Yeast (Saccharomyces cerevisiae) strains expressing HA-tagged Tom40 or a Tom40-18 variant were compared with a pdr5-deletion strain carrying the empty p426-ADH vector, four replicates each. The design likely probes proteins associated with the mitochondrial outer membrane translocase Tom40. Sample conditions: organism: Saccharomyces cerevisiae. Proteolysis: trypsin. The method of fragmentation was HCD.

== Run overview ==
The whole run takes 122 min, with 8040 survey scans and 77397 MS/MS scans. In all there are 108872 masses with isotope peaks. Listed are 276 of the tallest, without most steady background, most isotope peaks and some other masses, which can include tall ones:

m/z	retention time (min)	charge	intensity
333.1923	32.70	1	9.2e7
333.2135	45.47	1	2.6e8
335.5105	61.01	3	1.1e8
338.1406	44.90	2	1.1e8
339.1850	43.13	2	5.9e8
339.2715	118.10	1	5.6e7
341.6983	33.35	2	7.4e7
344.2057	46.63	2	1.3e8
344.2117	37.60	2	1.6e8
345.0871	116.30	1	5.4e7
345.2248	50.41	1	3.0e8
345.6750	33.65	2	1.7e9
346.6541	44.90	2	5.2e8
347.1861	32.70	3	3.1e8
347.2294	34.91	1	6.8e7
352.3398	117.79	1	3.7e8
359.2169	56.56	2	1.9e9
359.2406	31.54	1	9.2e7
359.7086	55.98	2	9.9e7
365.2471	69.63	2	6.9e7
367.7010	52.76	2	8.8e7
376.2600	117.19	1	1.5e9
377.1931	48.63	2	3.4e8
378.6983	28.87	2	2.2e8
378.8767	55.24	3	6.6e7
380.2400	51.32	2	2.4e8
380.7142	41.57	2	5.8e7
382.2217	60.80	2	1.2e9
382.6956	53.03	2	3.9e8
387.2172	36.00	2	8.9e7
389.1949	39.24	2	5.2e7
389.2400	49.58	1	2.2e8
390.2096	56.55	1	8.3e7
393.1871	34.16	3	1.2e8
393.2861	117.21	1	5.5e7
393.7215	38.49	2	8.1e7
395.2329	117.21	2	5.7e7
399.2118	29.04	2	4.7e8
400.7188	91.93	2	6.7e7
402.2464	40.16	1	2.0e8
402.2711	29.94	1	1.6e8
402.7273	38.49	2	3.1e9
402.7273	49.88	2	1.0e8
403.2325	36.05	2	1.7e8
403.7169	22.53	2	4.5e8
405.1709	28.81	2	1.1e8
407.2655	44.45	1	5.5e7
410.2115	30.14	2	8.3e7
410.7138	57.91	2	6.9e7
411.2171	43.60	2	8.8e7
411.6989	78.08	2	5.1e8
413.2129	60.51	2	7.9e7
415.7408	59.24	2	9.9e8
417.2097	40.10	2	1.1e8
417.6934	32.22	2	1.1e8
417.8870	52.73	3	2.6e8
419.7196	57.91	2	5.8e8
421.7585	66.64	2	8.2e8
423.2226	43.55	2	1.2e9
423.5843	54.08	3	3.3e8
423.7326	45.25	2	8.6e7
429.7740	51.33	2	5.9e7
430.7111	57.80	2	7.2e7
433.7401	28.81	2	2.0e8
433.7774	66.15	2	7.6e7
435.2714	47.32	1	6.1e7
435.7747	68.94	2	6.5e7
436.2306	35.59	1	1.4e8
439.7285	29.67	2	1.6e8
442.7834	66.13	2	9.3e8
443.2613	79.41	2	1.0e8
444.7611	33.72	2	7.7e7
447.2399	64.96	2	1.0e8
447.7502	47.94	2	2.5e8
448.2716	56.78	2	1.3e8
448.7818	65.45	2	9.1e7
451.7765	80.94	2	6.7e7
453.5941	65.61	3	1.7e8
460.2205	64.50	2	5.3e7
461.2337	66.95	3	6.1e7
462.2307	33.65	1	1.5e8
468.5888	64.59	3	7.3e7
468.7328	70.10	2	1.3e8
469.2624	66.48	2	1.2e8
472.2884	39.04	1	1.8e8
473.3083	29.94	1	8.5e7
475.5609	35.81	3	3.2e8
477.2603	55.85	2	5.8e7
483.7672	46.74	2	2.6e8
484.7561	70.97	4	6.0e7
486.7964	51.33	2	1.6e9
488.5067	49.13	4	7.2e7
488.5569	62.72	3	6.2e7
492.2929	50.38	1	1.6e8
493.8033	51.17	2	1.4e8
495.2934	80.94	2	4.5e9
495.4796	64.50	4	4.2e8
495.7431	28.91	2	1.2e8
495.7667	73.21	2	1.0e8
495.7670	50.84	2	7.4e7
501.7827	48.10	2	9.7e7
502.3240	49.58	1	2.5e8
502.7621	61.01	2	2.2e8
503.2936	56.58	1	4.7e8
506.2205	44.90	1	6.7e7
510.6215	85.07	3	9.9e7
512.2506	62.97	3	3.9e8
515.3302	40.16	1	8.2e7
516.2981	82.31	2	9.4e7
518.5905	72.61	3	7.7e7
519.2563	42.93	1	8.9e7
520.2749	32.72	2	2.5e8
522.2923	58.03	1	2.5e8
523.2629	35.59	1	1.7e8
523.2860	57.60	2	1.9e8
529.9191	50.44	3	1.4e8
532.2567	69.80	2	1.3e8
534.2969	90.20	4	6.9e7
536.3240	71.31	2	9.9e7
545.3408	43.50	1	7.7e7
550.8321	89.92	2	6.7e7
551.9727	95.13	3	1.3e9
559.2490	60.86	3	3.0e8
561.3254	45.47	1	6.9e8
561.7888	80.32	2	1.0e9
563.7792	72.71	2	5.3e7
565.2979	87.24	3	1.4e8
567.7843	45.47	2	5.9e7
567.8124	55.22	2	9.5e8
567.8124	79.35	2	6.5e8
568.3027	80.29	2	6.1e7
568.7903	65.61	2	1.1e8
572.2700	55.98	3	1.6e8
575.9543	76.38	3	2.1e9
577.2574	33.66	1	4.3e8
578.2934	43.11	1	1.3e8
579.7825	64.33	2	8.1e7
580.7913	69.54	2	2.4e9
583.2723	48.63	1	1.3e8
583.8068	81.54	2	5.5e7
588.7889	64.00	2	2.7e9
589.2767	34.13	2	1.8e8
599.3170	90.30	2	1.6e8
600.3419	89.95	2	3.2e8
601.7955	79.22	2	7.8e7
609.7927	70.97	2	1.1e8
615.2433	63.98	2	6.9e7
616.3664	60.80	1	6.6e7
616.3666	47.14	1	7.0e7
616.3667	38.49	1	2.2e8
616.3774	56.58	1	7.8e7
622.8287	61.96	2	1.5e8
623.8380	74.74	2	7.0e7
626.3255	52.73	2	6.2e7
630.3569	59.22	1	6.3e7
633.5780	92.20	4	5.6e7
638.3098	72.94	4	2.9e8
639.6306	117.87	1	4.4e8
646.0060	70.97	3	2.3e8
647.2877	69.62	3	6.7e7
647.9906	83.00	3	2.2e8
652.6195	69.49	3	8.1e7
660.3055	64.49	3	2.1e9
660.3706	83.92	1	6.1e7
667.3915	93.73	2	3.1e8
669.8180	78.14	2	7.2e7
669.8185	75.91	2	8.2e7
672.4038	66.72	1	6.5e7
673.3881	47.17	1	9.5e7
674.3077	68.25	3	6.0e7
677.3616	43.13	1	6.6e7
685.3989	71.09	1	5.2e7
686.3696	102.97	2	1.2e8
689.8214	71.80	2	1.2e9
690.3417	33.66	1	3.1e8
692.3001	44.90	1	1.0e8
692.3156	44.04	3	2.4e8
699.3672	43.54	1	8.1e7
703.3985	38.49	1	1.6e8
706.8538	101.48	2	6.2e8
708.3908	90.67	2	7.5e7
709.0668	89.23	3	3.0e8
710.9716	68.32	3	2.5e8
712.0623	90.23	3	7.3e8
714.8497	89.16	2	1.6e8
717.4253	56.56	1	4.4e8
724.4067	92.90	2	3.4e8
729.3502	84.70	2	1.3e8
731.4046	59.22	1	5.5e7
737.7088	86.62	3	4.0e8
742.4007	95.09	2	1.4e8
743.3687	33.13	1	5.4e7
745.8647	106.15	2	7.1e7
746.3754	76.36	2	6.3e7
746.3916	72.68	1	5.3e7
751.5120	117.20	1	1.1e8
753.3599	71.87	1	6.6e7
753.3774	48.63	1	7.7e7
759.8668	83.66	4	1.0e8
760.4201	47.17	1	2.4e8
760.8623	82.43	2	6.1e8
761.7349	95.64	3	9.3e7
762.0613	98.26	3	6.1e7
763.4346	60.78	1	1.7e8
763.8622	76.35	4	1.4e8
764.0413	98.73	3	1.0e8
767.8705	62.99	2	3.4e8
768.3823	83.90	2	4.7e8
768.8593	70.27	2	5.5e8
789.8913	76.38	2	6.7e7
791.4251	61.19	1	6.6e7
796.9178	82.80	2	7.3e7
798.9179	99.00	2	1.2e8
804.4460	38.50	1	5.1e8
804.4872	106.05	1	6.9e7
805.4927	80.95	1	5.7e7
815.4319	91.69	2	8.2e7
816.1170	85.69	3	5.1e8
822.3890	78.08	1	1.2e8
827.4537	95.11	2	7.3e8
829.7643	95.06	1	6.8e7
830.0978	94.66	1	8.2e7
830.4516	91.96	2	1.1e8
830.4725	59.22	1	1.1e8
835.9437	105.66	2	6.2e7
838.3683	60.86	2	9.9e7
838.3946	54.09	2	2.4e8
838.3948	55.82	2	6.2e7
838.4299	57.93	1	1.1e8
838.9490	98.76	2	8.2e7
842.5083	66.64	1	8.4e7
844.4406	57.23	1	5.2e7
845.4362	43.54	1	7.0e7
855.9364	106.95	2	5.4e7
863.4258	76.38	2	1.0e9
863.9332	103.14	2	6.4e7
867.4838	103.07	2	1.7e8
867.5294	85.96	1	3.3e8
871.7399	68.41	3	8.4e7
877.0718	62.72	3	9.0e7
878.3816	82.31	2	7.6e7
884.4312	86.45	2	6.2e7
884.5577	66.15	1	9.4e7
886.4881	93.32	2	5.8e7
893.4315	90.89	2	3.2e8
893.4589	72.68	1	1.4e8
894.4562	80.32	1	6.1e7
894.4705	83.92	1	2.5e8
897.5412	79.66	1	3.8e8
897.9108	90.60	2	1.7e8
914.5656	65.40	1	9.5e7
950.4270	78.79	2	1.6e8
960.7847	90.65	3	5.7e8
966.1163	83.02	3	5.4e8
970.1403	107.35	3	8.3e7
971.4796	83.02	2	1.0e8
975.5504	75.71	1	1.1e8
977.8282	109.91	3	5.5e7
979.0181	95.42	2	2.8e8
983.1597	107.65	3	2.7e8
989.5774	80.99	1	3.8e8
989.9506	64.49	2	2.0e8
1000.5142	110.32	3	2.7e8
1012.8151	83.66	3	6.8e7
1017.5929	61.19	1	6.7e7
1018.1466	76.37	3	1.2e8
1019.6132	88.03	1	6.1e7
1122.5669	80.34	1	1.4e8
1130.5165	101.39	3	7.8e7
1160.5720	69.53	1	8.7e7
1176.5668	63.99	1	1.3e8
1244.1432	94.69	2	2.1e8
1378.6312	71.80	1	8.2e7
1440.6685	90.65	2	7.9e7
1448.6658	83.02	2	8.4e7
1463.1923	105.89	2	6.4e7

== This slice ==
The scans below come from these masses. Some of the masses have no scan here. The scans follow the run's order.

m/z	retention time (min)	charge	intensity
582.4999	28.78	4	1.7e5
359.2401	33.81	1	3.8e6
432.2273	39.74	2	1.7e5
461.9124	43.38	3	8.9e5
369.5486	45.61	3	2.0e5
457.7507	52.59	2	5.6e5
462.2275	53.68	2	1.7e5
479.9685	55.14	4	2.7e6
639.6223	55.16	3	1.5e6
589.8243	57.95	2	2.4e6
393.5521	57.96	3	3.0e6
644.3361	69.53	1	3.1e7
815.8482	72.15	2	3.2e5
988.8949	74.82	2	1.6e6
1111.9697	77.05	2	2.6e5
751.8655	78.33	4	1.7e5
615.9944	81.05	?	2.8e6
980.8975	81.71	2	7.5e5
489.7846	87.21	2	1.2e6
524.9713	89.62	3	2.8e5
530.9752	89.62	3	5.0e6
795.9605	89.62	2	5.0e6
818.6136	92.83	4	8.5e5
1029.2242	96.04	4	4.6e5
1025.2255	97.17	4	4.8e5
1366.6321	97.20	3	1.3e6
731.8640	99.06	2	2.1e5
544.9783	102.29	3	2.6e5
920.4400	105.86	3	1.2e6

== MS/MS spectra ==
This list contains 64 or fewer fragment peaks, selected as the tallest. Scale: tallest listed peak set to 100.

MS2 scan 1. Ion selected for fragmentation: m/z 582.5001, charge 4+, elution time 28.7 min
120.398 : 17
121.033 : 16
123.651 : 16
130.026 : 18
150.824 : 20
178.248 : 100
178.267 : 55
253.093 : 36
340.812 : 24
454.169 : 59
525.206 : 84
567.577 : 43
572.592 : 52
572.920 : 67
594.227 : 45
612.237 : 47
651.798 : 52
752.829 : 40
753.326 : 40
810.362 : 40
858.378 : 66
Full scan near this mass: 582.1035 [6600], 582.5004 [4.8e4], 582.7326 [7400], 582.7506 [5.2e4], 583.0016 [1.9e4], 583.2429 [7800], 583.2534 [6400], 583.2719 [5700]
Labelled peaks: b5 = 525.206; y15++ = 858.378; b4 = 454.169; y15+++ = 572.592; y11++ = 651.798; b6 = 612.237; b6-H2O = 594.227; y13++ isotope = 753.326; y13++ = 752.829; b2 = 253.093
Possible identities:
1. HDSNASPNSDSEDGHHHNNKK [90%]

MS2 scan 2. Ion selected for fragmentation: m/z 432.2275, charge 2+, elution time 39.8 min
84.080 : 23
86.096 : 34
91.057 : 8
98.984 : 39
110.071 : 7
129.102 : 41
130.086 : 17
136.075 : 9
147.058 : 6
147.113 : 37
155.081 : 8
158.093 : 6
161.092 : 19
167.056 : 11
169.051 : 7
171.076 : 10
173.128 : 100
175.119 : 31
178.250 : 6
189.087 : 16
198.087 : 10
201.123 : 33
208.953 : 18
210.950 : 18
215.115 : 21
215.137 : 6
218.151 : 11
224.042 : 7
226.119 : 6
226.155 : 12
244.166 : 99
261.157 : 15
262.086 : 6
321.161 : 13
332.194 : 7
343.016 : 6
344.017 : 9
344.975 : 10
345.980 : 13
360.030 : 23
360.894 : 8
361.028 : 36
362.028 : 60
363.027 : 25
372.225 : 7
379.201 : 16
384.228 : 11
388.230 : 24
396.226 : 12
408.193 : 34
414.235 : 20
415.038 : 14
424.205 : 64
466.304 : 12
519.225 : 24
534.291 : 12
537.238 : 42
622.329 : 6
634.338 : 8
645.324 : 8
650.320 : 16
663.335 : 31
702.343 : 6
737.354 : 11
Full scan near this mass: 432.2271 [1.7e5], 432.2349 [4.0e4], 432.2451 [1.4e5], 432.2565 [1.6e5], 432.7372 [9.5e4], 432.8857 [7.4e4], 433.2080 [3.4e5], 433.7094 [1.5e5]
Labelled peaks: a2 = 173.128; y1-H2O = 129.102; y1 = 147.113; imm. L/I = 86.096; b2 = 201.123; y6 = 663.335; imm. K-NH3 = 84.080; y1-NH3 = 130.086; y2 = 261.157; y5 = 534.291; y6-H2O = 645.324; y3 = 332.194
Possible identities:
1. SLETTANK [95%]

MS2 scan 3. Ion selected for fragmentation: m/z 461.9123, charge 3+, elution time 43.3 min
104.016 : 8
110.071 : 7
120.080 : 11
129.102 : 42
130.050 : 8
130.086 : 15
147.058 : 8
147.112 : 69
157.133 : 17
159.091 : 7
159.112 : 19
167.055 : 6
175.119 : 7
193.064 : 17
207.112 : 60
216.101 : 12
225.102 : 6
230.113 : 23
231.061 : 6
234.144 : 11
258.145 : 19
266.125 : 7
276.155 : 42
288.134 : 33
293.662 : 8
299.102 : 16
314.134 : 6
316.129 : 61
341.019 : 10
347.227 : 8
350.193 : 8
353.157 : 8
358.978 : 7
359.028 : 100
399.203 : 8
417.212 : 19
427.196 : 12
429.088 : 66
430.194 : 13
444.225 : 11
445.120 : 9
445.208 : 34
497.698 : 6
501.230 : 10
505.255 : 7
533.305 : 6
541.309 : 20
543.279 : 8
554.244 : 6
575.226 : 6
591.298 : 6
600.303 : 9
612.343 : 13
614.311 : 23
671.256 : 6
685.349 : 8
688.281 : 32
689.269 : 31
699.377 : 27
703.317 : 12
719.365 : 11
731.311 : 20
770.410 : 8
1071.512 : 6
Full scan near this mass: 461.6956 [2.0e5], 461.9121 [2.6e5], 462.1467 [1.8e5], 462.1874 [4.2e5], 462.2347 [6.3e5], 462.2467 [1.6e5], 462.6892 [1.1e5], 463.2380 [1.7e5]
Labelled peaks: y1 = 147.112; y1-H2O = 129.102; y7 = 699.377; internal AAS = 230.113; b6 = 614.311; y5 = 541.309; a2 = 157.133; y1-NH3 = 130.086; internal KN[+0.9840]DA = 430.194; y6 = 612.343; y2 = 234.144; y12++ = 600.303; y8 = 770.410; b5 = 543.279; internal SAGH = 353.157; y7++ = 350.193; b7 = 685.349; y3 = 347.227; internal AGH = 266.125; imm. H = 110.071; y11 = 1071.512; y12-H2O++ = 591.298
Possible identities:
1. ALKN[+0.9840]DAASAGHISK [98%]

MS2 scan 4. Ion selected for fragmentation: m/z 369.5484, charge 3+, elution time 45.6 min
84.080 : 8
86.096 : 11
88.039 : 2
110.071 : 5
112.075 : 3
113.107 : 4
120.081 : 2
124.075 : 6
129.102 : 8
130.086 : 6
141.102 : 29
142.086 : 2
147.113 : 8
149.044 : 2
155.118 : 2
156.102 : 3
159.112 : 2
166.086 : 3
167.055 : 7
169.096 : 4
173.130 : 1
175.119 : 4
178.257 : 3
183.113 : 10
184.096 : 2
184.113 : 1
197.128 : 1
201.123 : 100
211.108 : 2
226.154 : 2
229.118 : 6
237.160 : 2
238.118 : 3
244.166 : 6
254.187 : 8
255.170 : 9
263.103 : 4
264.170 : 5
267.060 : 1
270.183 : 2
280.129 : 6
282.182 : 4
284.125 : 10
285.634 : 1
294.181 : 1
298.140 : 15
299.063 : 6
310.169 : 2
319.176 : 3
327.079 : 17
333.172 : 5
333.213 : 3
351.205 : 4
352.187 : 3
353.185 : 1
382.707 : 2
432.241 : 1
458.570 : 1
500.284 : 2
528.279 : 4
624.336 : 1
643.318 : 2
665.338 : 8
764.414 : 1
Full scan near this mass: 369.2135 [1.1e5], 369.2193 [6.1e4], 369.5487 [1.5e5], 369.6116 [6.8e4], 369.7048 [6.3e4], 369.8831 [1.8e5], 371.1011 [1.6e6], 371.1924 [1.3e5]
Labelled peaks: imm. L/I = 86.096; y1-H2O = 129.102; imm. K-NH3 = 84.080; b5 = 665.338; y1 = 147.113; y2 = 244.166; y1-NH3 = 130.086; b5++ = 333.172; imm. H = 110.071; b4 = 528.279; b6++ = 382.707; a4 = 500.284; y2-H2O = 226.154; b6 = 764.414; b7++ = 432.241
Possible identities:
1. ERIEHVVPK [90%]

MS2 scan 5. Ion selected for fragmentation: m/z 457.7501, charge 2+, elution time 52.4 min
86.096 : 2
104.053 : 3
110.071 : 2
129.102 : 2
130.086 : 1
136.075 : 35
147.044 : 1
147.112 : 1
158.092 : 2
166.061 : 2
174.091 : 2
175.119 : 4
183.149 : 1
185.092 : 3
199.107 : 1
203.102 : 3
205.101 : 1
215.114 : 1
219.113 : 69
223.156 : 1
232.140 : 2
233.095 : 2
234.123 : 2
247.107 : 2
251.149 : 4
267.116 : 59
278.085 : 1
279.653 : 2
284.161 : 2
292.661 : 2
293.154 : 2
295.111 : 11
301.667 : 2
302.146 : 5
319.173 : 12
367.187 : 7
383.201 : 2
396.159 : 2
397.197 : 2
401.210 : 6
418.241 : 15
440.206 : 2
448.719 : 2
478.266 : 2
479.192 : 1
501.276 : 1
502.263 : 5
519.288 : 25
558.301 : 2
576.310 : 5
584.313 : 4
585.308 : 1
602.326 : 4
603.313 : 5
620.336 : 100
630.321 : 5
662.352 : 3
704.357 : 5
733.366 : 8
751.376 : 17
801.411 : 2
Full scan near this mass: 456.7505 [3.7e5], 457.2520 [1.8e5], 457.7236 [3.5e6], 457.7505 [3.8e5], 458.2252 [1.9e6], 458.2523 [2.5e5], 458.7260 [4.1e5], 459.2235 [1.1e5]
Labelled peaks: y7++ = 401.210; y6 = 704.357; y4 = 502.263; y5 = 603.313; y1 = 175.119; imm. L/I = 86.096; y1-NH3 = 158.092; y7 = 801.411; y5-H2O++ = 293.154; a2 = 183.149
Possible identities:
1. LPTTPTER [85%]
2. none of these [15%]

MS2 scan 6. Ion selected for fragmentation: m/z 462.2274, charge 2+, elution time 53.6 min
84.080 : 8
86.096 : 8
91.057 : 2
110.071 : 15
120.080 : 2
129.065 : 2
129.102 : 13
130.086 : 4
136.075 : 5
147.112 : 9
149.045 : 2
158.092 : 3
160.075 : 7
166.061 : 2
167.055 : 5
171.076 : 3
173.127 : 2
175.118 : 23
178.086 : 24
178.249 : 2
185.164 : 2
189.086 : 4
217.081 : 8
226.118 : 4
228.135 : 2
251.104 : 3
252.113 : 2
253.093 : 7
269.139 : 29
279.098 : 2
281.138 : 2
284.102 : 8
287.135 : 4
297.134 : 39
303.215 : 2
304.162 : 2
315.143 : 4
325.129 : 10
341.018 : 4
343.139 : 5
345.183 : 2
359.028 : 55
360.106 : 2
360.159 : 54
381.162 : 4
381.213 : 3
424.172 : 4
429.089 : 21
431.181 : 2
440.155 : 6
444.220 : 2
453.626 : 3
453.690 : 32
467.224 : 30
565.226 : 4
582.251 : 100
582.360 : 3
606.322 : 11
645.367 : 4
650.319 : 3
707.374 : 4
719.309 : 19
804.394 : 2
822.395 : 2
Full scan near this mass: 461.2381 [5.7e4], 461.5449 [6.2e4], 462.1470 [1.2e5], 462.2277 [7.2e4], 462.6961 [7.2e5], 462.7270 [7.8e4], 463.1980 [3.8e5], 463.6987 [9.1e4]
Labelled peaks: y1-H2O = 129.102; y5 = 606.322; y1 = 147.112; imm. K-NH3 = 84.080; b2 = 217.081; y6 = 707.374; y1-NH3 = 130.086; a2 = 189.086; y3 = 381.213; imm. F = 120.080; y6-H2O++ = 345.183; y7 = 822.395
Possible identities:
1. TDTPQFSK [80%]
2. none of these [20%]

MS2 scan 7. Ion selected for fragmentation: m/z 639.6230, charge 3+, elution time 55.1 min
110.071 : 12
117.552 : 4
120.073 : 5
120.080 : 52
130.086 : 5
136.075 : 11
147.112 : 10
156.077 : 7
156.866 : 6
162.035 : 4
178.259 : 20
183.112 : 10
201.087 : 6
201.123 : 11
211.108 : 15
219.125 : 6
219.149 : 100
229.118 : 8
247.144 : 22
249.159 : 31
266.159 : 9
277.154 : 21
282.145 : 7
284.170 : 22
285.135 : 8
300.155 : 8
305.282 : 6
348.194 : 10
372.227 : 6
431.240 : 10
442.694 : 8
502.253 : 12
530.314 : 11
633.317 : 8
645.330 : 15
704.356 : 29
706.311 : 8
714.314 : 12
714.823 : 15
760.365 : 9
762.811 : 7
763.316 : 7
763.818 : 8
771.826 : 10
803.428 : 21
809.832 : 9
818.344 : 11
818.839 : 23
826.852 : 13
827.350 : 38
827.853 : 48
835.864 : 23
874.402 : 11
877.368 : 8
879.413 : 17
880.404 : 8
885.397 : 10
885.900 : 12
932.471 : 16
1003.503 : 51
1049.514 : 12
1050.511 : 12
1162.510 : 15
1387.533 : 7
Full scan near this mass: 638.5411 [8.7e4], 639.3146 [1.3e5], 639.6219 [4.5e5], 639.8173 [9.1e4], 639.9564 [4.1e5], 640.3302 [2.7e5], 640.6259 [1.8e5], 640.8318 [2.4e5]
Labelled peaks: a2 = 219.149; imm. F = 120.080; y14-NH3++ isotope = 827.853; y14-NH3++ = 827.350; y14++ = 835.864; b2 = 247.144; y2 = 284.170; y5 = 645.330; y10 = 1162.510; y14-H2O++ = 826.852; y15++ isotope = 885.900; imm. H = 110.071; y12++ = 714.314; y7 = 874.402; y4 = 530.314; y13++ = 771.826; y1 = 147.112; y3 = 431.240; y15++ = 885.397; y6 = 760.365; y2-H2O = 266.159; internal FH = 285.135; y13-NH3++ isotope = 763.818; b15-NH3++ = 877.368; y13-NH3++ = 763.316; b12 = 1387.533; y1-NH3 = 130.086
Possible identities:
1. FVQDHQSSNNDDVFHK [99%]
Probable co-eluting peptide: YLAEVAAGDDKK (2+, m/z 640.33): b2 = 277.154; b3 = 348.194; y6 = 633.317; y7 = 704.356; y8 = 803.428; y9 = 932.471; y10 = 1003.503

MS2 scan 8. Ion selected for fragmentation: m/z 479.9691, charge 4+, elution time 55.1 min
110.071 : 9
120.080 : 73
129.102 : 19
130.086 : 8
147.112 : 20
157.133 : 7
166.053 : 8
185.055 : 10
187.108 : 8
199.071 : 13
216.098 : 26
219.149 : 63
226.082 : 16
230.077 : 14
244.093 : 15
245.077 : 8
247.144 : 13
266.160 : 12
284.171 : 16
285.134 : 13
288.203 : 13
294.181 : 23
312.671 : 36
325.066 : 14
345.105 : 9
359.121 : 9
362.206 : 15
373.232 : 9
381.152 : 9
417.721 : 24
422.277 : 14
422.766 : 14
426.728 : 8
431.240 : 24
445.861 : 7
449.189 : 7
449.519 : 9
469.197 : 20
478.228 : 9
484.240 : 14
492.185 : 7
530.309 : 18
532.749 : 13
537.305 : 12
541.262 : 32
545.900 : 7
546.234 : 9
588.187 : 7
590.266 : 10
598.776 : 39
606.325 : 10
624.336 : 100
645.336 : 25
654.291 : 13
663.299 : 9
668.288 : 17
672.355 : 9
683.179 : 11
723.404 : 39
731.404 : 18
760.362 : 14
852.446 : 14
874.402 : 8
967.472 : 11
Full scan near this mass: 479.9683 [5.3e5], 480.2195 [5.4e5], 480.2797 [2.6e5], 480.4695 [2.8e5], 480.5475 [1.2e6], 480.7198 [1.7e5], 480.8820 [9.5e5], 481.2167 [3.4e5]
The same neutral mass as scan 7, at another charge and at about the same time. The peaks in common include that scan's b2, y1, y2, y3, y4, y5, y6 and y7.
Labelled peaks: imm. F = 120.080; a2 = 219.149; y5 = 645.336; y3 = 431.240; y1 = 147.112; y1-H2O = 129.102; y4 = 530.309; y2 = 284.171; y6 = 760.362; b2 = 247.144; y2-H2O = 266.160; imm. H = 110.071; internal NDD = 345.105; internal QDH = 381.152; y1-NH3 = 130.086; y7 = 874.402
Possible identities:
1. FVQDHQSSNNDDVFHK [99%]
Probable co-eluting peptide: NEDNDEVSDKFK (3+, m/z 480.55): b2 = 244.093; y2 = 294.181; b3 = 359.121; y3 = 422.277; y4 = 537.305; b5 = 588.187; y5 = 624.336; y6 = 723.404; y7 = 852.446; y8 = 967.472

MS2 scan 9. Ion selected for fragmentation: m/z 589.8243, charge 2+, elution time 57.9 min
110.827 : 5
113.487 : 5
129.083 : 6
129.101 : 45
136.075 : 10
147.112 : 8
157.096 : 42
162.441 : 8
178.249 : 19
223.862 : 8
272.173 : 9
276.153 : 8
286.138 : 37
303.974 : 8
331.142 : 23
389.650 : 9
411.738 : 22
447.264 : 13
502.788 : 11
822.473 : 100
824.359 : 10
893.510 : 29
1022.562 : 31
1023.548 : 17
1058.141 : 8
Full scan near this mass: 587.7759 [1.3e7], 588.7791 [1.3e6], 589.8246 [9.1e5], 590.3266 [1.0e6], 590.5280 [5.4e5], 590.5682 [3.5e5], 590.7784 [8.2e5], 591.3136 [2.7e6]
Labelled peaks: y7 = 822.473; a2 = 129.101; b2 = 157.096; b3 = 286.138; y9 = 1022.562; y8 = 893.510; y7++ = 411.738; y8++ = 447.264; imm. Y = 136.075; y1 = 147.112
Possible identities:
1. GVEAPYSSLKK [90%]

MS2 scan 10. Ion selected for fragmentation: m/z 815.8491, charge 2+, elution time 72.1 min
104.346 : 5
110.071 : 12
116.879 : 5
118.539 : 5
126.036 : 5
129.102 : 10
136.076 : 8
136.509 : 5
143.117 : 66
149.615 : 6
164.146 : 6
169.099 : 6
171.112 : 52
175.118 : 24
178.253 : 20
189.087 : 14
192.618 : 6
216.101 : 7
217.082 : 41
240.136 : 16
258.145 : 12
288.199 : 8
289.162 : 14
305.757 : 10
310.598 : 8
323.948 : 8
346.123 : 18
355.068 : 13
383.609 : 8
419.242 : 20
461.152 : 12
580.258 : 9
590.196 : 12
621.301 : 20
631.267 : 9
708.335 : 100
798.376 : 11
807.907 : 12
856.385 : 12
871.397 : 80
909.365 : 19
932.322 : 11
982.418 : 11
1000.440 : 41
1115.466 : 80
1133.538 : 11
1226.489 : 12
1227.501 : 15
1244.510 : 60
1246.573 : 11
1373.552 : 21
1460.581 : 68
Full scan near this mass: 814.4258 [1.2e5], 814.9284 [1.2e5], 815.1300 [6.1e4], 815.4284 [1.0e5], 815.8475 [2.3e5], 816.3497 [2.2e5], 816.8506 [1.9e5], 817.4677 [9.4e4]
Labelled peaks: y6 = 708.335; y7 = 871.397; y9 = 1115.466; y12 = 1460.581; a2 = 143.117; y10 = 1244.510; b2 = 171.112; y8 = 1000.440; internal SE = 217.082; y1 = 175.118; y11 = 1373.552; y5 = 621.301; y3 = 419.242; internal SEE = 346.123; b3-H2O = 240.136; y10-H2O isotope = 1227.501; internal SE-CO = 189.087; y10-H2O = 1226.489; internal SEED = 461.152; b3 = 258.145; y8-H2O = 982.418; y2 = 288.199; imm. Y = 136.076
Possible identities:
1. AVSEEDEYSSDMIR [99%]

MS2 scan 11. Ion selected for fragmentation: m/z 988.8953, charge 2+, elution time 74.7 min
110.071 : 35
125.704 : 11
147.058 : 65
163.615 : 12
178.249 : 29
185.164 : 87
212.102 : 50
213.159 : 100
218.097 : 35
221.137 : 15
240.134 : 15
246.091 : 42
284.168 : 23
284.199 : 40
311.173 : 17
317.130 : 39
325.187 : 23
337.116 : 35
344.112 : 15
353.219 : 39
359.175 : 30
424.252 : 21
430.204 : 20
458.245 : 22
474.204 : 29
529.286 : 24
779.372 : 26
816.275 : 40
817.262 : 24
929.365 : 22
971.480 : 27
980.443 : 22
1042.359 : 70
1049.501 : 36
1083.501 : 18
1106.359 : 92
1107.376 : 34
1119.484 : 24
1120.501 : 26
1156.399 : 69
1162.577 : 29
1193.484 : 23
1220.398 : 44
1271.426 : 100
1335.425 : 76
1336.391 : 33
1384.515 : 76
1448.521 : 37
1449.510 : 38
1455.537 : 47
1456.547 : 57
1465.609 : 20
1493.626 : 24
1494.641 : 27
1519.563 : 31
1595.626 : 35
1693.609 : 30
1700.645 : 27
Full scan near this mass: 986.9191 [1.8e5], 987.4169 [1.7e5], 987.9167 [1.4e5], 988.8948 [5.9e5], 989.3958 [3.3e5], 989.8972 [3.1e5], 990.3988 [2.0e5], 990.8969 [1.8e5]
Labelled peaks: y11-CH4SO = 1271.426; b2 = 213.159; y9 = 1106.359; a2 = 185.164; y11 = 1335.425; y12-CH4SO = 1384.515; y9-CH4SO = 1042.359; y10-CH4SO = 1156.399; y10 = 1220.398; b3 = 284.199; internal AC[+71.0371]A = 317.130; y12 = 1448.521; y3 = 337.116; y13 = 1519.563; y14 = 1693.609; internal IAC[+71.0371] = 359.175; internal C[+71.0371]AID = 474.204; y15-CH4SO = 1700.645; b13 isotope = 1494.641; b13 = 1493.626; b5 = 529.286; b4 = 458.245
Possible identities:
1. VIAC[+71.0371]AIDNPEAC[+71.0371]EM[+15.9949]C[+71.0371]SG + a sodium ion in place of a proton (+21.982 Da) (site open) [40%]
2. none of these [60%]

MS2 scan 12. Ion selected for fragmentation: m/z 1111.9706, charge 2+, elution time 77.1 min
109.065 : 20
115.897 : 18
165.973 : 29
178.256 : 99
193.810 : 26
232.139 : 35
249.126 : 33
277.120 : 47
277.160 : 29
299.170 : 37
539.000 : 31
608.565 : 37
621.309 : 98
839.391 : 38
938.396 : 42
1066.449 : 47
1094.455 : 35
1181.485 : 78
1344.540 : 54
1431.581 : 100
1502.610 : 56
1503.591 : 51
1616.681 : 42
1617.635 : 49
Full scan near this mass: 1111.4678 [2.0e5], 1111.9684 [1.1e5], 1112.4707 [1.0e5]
Labelled peaks: y13 = 1431.581; y6 = 621.309; y11 = 1181.485; y14 = 1502.610; y12 = 1344.540; b2 = 277.120; y10 = 1066.449; y15 = 1616.681; y9 = 938.396; internal LNA = 299.170; y2 = 232.139; a2 = 249.126
Possible identities:
1. FESELNASYDQSDDGGFQGR via the M+1 peak [98%]

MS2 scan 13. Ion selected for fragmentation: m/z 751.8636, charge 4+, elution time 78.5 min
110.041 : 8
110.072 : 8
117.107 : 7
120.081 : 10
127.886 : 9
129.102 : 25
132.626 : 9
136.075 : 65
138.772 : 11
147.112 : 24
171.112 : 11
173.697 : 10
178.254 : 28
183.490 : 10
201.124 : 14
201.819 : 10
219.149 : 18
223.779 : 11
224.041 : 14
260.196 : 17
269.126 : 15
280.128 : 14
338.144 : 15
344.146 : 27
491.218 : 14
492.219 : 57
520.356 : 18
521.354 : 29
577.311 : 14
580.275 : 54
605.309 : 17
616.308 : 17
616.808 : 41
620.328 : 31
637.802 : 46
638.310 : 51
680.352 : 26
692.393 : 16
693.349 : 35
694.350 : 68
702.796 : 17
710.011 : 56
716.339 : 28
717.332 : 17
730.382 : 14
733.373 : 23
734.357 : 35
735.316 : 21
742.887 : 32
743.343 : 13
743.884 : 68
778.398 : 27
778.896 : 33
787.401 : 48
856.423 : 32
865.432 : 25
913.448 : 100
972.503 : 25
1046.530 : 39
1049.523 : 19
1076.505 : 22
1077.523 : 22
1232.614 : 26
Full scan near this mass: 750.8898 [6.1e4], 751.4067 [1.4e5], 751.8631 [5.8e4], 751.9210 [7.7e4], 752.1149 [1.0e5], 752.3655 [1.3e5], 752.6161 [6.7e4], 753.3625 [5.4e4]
Labelled peaks: y9 = 913.448; b14++ = 743.884; b13++ = 694.350; imm. Y = 136.075; y6 = 580.275; b12++ isotope = 638.310; b15++ = 787.401; b12++ = 637.802; y7 = 693.349; b15-NH3++ = 778.896; y8 = 856.423; y14++ = 716.339; b15-H2O++ = 778.398; b24-H2O++ = 1232.614; y1-H2O = 129.102; y1 = 147.112; y10 = 1076.505; b6-NH3 = 605.309; internal PGN = 269.126; internal LG = 171.112; imm. F = 120.081; imm. H = 110.072
Possible identities:
1. KGDAIHHGHSYAIVSPGNSYGYLGGGFDK [90%]

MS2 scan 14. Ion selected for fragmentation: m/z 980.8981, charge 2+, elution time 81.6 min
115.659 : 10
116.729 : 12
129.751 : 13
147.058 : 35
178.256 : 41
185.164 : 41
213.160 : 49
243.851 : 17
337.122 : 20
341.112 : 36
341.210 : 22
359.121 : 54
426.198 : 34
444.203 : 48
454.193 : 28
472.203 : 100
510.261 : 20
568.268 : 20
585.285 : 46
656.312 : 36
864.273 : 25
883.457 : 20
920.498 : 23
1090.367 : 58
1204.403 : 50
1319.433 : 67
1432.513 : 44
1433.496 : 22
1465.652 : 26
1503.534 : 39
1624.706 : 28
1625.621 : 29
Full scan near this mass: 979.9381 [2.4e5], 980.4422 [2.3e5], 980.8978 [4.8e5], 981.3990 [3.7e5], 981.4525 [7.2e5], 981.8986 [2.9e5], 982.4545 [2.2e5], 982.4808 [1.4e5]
Labelled peaks: y11 = 1319.433; y9 = 1090.367; y10 = 1204.403; b2 = 213.160; y12 = 1432.513; a2 = 185.164; y13 = 1503.534; b14 = 1624.706; y7 = 864.273; y3 = 337.122
Possible identities:
1. VIAC[+71.0371]AIDNPEAC[+71.0371]EMC[+71.0371]SG, carrying a sodium ion in place of a proton (+21.982 Da) at an undetermined site [40%]
2. none of these [60%]

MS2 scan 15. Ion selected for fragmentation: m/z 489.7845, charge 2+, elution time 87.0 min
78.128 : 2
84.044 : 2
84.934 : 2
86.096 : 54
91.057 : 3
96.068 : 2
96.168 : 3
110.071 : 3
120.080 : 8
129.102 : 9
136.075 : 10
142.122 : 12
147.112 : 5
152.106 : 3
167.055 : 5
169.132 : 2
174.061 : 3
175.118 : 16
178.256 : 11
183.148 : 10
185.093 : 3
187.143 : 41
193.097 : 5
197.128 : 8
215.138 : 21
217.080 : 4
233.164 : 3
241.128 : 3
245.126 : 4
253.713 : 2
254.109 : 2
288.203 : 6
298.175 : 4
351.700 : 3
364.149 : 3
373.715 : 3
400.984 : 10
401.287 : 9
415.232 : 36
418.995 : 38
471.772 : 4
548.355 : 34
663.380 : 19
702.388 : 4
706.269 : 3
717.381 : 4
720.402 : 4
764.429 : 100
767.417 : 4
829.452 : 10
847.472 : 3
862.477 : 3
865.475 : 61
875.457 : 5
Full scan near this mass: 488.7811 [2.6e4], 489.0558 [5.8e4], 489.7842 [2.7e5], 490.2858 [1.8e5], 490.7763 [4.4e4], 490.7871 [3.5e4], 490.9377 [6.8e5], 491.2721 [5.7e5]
Labelled peaks: y6 = 764.429; y7 = 865.475; imm. L/I = 86.096; a2 = 187.143; y4 = 548.355; b2 = 215.138; y5 = 663.380; y1 = 175.118; y3 = 401.287; imm. F = 120.080; b2-H2O = 197.128; y2 = 288.203; internal TD = 217.080; b3-H2O = 298.175; y7-H2O = 847.472; internal TDF = 364.149; y6-H2O++ = 373.715
Possible identities:
1. ITTDFILR [99%]

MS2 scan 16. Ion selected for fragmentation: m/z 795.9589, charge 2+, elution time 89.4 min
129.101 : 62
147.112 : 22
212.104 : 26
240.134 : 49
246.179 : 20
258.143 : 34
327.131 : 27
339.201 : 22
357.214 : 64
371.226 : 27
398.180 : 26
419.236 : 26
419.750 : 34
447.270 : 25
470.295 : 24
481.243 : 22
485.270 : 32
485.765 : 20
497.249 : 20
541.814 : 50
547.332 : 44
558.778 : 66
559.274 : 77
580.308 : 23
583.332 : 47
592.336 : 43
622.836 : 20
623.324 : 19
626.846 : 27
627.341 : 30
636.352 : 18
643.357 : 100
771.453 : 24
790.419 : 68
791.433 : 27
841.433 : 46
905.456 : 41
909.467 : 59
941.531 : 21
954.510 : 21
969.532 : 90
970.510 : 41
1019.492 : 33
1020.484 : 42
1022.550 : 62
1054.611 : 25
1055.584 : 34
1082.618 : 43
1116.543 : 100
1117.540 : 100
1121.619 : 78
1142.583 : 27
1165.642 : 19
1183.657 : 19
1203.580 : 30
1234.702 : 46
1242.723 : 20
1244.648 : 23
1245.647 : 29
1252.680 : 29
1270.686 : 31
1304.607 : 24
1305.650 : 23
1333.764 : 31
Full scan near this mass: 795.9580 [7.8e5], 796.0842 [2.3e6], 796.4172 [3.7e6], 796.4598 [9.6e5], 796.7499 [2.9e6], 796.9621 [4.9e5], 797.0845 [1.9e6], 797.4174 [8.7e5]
Labelled peaks: y10 = 1121.619; b3 = 357.214; y1-H2O = 129.101; y9 = 1022.550; y8 = 909.467; b2-H2O = 240.134; y11 = 1234.702; b10-NH3++ = 547.332; b2 = 258.143; y12 = 1333.764; b4 = 470.295; y5 = 580.308; b3-H2O = 339.201; y4 = 481.243; y1 = 147.112
Possible identities:
1. EKVIVILTDVYGNK [99%]

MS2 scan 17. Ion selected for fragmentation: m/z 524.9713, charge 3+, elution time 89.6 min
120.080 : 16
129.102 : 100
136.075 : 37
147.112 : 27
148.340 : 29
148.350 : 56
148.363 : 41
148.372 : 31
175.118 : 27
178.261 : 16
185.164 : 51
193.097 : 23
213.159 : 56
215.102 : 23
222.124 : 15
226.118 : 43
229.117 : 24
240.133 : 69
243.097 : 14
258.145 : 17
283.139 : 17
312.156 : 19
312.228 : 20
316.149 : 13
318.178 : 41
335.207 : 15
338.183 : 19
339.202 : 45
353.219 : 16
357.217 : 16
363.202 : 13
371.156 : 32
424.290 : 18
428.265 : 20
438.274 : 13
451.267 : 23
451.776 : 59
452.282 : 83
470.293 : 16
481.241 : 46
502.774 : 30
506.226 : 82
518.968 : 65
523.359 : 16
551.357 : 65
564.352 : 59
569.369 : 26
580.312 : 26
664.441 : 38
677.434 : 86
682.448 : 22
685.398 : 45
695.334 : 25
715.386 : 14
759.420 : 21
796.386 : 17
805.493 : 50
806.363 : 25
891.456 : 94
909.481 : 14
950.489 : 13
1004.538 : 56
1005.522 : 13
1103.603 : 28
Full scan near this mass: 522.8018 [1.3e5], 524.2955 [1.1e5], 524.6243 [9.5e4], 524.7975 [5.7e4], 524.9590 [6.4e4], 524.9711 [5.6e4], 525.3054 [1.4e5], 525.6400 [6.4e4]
Against scan 16, this peptide measures about 18.01 Da lighter. The peaks in common include scan 16's b2, b3, b4, y1, y4 and y5. Shifted by that mass: that scan's y8 to 891.456, y9 to 1004.538, y10 to 1103.603.
Labelled peaks: y1-H2O = 129.102; y8 = 891.456; b4-H2O = 452.282; b2-H2O = 240.133; prec-H2O+++ = 518.968; b5-H2O = 551.357; y9 = 1004.538; y4 = 481.241; b3-H2O = 339.202; y3 = 318.178; b6-H2O = 664.441; imm. Y = 136.075; y9++ = 502.774; y10 = 1103.603; y1 = 147.112; y5 = 580.312; b5 = 569.369; y6 = 695.334; b6 = 682.448; internal VIV = 312.228; internal LT[-18.0106]D = 312.156; b2 = 258.145; b4 = 470.293; b3 = 357.217
Possible identities:
1. EKVIVILT[-18.0106]DVYGNK [60%]
2. none of these [40%]

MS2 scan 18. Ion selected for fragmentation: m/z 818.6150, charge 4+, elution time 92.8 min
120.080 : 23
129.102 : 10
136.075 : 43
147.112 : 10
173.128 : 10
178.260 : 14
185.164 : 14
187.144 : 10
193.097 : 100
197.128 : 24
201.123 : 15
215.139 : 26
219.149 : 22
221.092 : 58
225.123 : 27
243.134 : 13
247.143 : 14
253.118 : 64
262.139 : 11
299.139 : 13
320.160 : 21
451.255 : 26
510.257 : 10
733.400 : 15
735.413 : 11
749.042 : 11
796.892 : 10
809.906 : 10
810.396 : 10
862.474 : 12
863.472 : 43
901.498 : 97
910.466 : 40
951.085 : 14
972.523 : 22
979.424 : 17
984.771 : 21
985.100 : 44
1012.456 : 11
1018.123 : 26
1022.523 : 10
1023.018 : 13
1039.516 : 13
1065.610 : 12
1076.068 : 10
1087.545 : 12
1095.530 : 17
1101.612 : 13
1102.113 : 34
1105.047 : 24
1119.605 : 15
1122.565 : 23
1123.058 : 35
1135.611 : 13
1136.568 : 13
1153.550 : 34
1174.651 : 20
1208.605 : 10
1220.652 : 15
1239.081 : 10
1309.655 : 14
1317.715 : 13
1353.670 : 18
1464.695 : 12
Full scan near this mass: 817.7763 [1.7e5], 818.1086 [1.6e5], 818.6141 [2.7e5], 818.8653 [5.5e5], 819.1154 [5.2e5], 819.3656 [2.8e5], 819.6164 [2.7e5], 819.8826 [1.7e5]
Labelled peaks: a2 = 193.097; b2 = 221.092; y23+++ isotope = 985.100; imm. Y = 136.075; y7 = 910.466; y9 = 1153.550; imm. F = 120.080; b3 = 320.160; y23+++ = 984.771; y11 = 1353.670; y22+++ = 951.085; y8 = 1039.516; y12-NH3 = 1464.695; y2 = 262.139; y13-NH3++ = 796.892; y1 = 147.112; y1-H2O = 129.102
Possible identities:
1. GYVTDM[+15.9949]QHYQEMYQQSINEPEKFFDK [45%]
2. GYVTDMQHYQEM[+15.9949]YQQSINEPEKFFDK [40%]
The peaks do not settle the modification site.

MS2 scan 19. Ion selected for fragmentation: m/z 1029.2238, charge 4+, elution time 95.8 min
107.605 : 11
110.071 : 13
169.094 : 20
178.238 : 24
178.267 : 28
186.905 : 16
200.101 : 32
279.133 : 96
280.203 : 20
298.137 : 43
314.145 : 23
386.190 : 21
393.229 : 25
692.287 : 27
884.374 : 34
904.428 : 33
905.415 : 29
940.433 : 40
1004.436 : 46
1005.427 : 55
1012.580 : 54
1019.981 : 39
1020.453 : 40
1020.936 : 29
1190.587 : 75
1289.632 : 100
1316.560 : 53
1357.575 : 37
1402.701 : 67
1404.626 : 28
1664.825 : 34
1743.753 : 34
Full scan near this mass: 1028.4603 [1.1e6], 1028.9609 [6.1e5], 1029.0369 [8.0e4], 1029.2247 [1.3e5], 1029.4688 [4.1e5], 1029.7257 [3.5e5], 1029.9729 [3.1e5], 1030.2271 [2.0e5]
Labelled peaks: b11 = 1289.632; b10 = 1190.587; b12 = 1402.701; y18++ = 1005.427; y10 = 1004.436; internal PAE = 298.137; y10-CH4SO = 940.433; y16++ = 884.374; y25-NH3++ = 1404.626; internal PEHC[+71.0371]PG = 692.287; b3 = 386.190; imm. H = 110.071
Possible identities:
1. [+42.0106]-TEILPHVNDEVLPAEYELNQPEPEHC[+71.0371]PGPESDM[+15.9949]AGK [60%]
2. none of these [40%]

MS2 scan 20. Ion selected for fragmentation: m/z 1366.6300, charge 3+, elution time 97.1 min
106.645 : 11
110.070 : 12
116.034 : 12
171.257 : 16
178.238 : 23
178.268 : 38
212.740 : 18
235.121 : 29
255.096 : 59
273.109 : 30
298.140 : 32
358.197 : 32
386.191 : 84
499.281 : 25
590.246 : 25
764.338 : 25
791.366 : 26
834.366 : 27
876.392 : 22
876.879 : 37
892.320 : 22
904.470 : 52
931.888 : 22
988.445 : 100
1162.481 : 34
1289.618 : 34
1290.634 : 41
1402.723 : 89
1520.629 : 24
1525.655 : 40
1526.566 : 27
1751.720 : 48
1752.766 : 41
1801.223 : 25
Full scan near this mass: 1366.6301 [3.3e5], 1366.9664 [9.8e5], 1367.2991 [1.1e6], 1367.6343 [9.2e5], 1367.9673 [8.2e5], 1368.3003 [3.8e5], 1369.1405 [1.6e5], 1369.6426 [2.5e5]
Labelled peaks: y10 = 988.445; b12 = 1402.723; b3 = 386.191; b2-H2O = 255.096; y16 = 1751.720; y14 = 1525.655; b11 = 1289.618; y11 = 1162.481; a3 = 358.197; internal PAE = 298.140; b2 = 273.109; internal PH = 235.121; y8 = 834.366; internal PAEYE = 590.246; b4 = 499.281; y17-NH3++ = 931.888; imm. H = 110.070
Possible identities:
1. [+42.0106]-TEILPHVNDEVLPAEYELNQPEPEHC[+71.0371]PGPESDMAGK [90%]

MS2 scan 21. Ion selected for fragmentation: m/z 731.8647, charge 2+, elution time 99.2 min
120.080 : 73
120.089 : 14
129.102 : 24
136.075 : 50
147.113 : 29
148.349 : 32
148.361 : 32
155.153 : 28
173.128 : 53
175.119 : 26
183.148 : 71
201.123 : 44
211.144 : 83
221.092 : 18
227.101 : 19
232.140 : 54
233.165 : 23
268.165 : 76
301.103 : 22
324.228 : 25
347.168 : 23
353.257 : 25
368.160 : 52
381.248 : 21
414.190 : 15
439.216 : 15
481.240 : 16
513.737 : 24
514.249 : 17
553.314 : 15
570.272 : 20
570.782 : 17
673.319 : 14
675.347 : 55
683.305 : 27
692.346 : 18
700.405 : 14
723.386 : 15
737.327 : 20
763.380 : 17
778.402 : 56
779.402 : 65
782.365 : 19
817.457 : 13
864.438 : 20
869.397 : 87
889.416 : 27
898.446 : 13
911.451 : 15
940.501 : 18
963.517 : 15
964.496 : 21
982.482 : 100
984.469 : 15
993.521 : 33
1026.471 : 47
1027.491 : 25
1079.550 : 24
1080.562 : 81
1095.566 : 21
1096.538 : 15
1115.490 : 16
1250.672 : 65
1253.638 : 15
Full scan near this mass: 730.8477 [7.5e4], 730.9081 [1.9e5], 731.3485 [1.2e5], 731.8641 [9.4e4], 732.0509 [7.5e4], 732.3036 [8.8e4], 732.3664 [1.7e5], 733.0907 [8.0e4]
Labelled peaks: y8 = 982.482; y7 = 869.397; imm. F = 120.080; b3 = 368.160; imm. Y = 136.075; y1 = 175.119; y9 = 1095.566; y6 = 782.365; b2 = 221.092; b4 = 481.240
Possible identities:
1. YGFILSVSEYER [99%]

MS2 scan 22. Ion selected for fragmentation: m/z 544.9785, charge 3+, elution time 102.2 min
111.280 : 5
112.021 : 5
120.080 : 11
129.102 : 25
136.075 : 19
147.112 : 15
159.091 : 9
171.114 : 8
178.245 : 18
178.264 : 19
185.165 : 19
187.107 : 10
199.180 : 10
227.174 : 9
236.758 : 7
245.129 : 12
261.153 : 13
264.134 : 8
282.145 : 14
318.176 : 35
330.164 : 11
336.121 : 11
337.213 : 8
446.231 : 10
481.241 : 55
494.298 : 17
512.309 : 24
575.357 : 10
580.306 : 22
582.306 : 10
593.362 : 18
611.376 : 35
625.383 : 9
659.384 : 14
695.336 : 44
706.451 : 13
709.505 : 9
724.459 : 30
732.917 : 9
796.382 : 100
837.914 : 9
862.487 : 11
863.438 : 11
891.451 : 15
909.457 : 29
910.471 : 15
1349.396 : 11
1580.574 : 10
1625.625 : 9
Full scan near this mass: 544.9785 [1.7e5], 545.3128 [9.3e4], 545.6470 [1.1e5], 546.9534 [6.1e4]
Against scan 16, the neutral mass is about 42.01 Da heavier. Recurring here: that scan's y1, y4, y5 and y8. Shifted by that mass: scan 16's b4 to 512.309.
Labelled peaks: y7 = 796.382; y4 = 481.241; y6 = 695.336; b5 = 611.376; y3 = 318.176; b6 = 724.459; y8 = 909.457; y1-H2O = 129.102; b4 = 512.309; y5 = 580.306; imm. Y = 136.075; b5-H2O = 593.362; b4-H2O = 494.298; y8-H2O = 891.451; y1 = 147.112; b2-H2O = 282.145; b6-H2O = 706.451; y2 = 261.153; internal LTD = 330.164; internal IL-CO = 199.180; y8-H2O++ = 446.231; internal IL = 227.174
Possible identities:
1. [+42.0106]-EKVIVILTDVYGNK [80%]
2. EK[+42.0106]VIVILTDVYGNK [5%]
3. none of these [15%]
The peaks do not settle the modification site.

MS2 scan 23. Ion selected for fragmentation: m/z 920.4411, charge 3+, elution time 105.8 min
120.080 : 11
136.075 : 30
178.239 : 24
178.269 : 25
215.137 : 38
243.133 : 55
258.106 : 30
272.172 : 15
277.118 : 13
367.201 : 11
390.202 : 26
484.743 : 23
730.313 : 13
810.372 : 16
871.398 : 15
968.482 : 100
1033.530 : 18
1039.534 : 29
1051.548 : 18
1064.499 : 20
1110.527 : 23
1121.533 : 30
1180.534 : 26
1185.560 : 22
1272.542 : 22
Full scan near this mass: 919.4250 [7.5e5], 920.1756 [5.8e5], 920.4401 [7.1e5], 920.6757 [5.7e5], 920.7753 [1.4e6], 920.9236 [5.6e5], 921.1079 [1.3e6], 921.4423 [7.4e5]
Labelled peaks: y8 = 968.482; b2 = 243.133; a2 = 215.137; imm. Y = 136.075; y9 = 1039.534; b3 = 390.202; y8++ = 484.743; y21++ = 1185.560; b11 = 1272.542; y19++ = 1064.499; internal EF = 277.118; imm. F = 120.080; y3 = 367.201
Possible identities:
1. LEFELTDSLSDITYAAPYQNVGYK plus a sodium ion in place of a proton (+21.982 Da), site not determined [40%]
2. none of these [60%]

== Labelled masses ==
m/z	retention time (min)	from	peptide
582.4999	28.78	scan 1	HDSNASPNSDSEDGHHHNNKK
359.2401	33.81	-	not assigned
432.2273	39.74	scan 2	SLETTANK
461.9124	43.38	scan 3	ALKN[+0.9840]DAASAGHISK
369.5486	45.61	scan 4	ERIEHVVPK
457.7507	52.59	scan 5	LPTTPTER
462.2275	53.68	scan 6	TDTPQFSK (uncertain)
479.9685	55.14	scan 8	FVQDHQSSNNDDVFHK
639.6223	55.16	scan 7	FVQDHQSSNNDDVFHK
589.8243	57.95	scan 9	GVEAPYSSLKK
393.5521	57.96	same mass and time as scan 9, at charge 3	GVEAPYSSLKK
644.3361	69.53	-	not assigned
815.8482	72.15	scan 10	AVSEEDEYSSDMIR
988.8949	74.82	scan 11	VIAC[+71.0371]AIDNPEAC[+71.0371]EM[+15.9949]C[+71.0371]SG plus a sodium ion in place of a proton (+21.982 Da), site not determined (only a guess)
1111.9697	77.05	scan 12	FESELNASYDQSDDGGFQGR via the M+1 peak
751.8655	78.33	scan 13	KGDAIHHGHSYAIVSPGNSYGYLGGGFDK
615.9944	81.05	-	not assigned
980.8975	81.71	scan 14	VIAC[+71.0371]AIDNPEAC[+71.0371]EMC[+71.0371]SG, carrying a sodium ion in place of a proton (+21.982 Da) at an undetermined site (only a guess)
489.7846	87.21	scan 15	ITTDFILR
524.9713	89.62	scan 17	EKVIVILT[-18.0106]DVYGNK (uncertain)
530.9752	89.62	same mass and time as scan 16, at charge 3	EKVIVILTDVYGNK
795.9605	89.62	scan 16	EKVIVILTDVYGNK
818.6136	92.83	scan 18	GYVTDM[+15.9949]QHYQEMYQQSINEPEKFFDK (site uncertain)
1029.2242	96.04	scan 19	[+42.0106]-TEILPHVNDEVLPAEYELNQPEPEHC[+71.0371]PGPESDM[+15.9949]AGK (uncertain)
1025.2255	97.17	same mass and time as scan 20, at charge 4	[+42.0106]-TEILPHVNDEVLPAEYELNQPEPEHC[+71.0371]PGPESDMAGK
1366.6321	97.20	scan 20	[+42.0106]-TEILPHVNDEVLPAEYELNQPEPEHC[+71.0371]PGPESDMAGK
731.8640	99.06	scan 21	YGFILSVSEYER
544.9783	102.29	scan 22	[+42.0106]-EKVIVILTDVYGNK (site uncertain)
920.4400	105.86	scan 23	LEFELTDSLSDITYAAPYQNVGYK with a sodium ion in place of a proton (+21.982 Da) (unlocalised) (only a guess)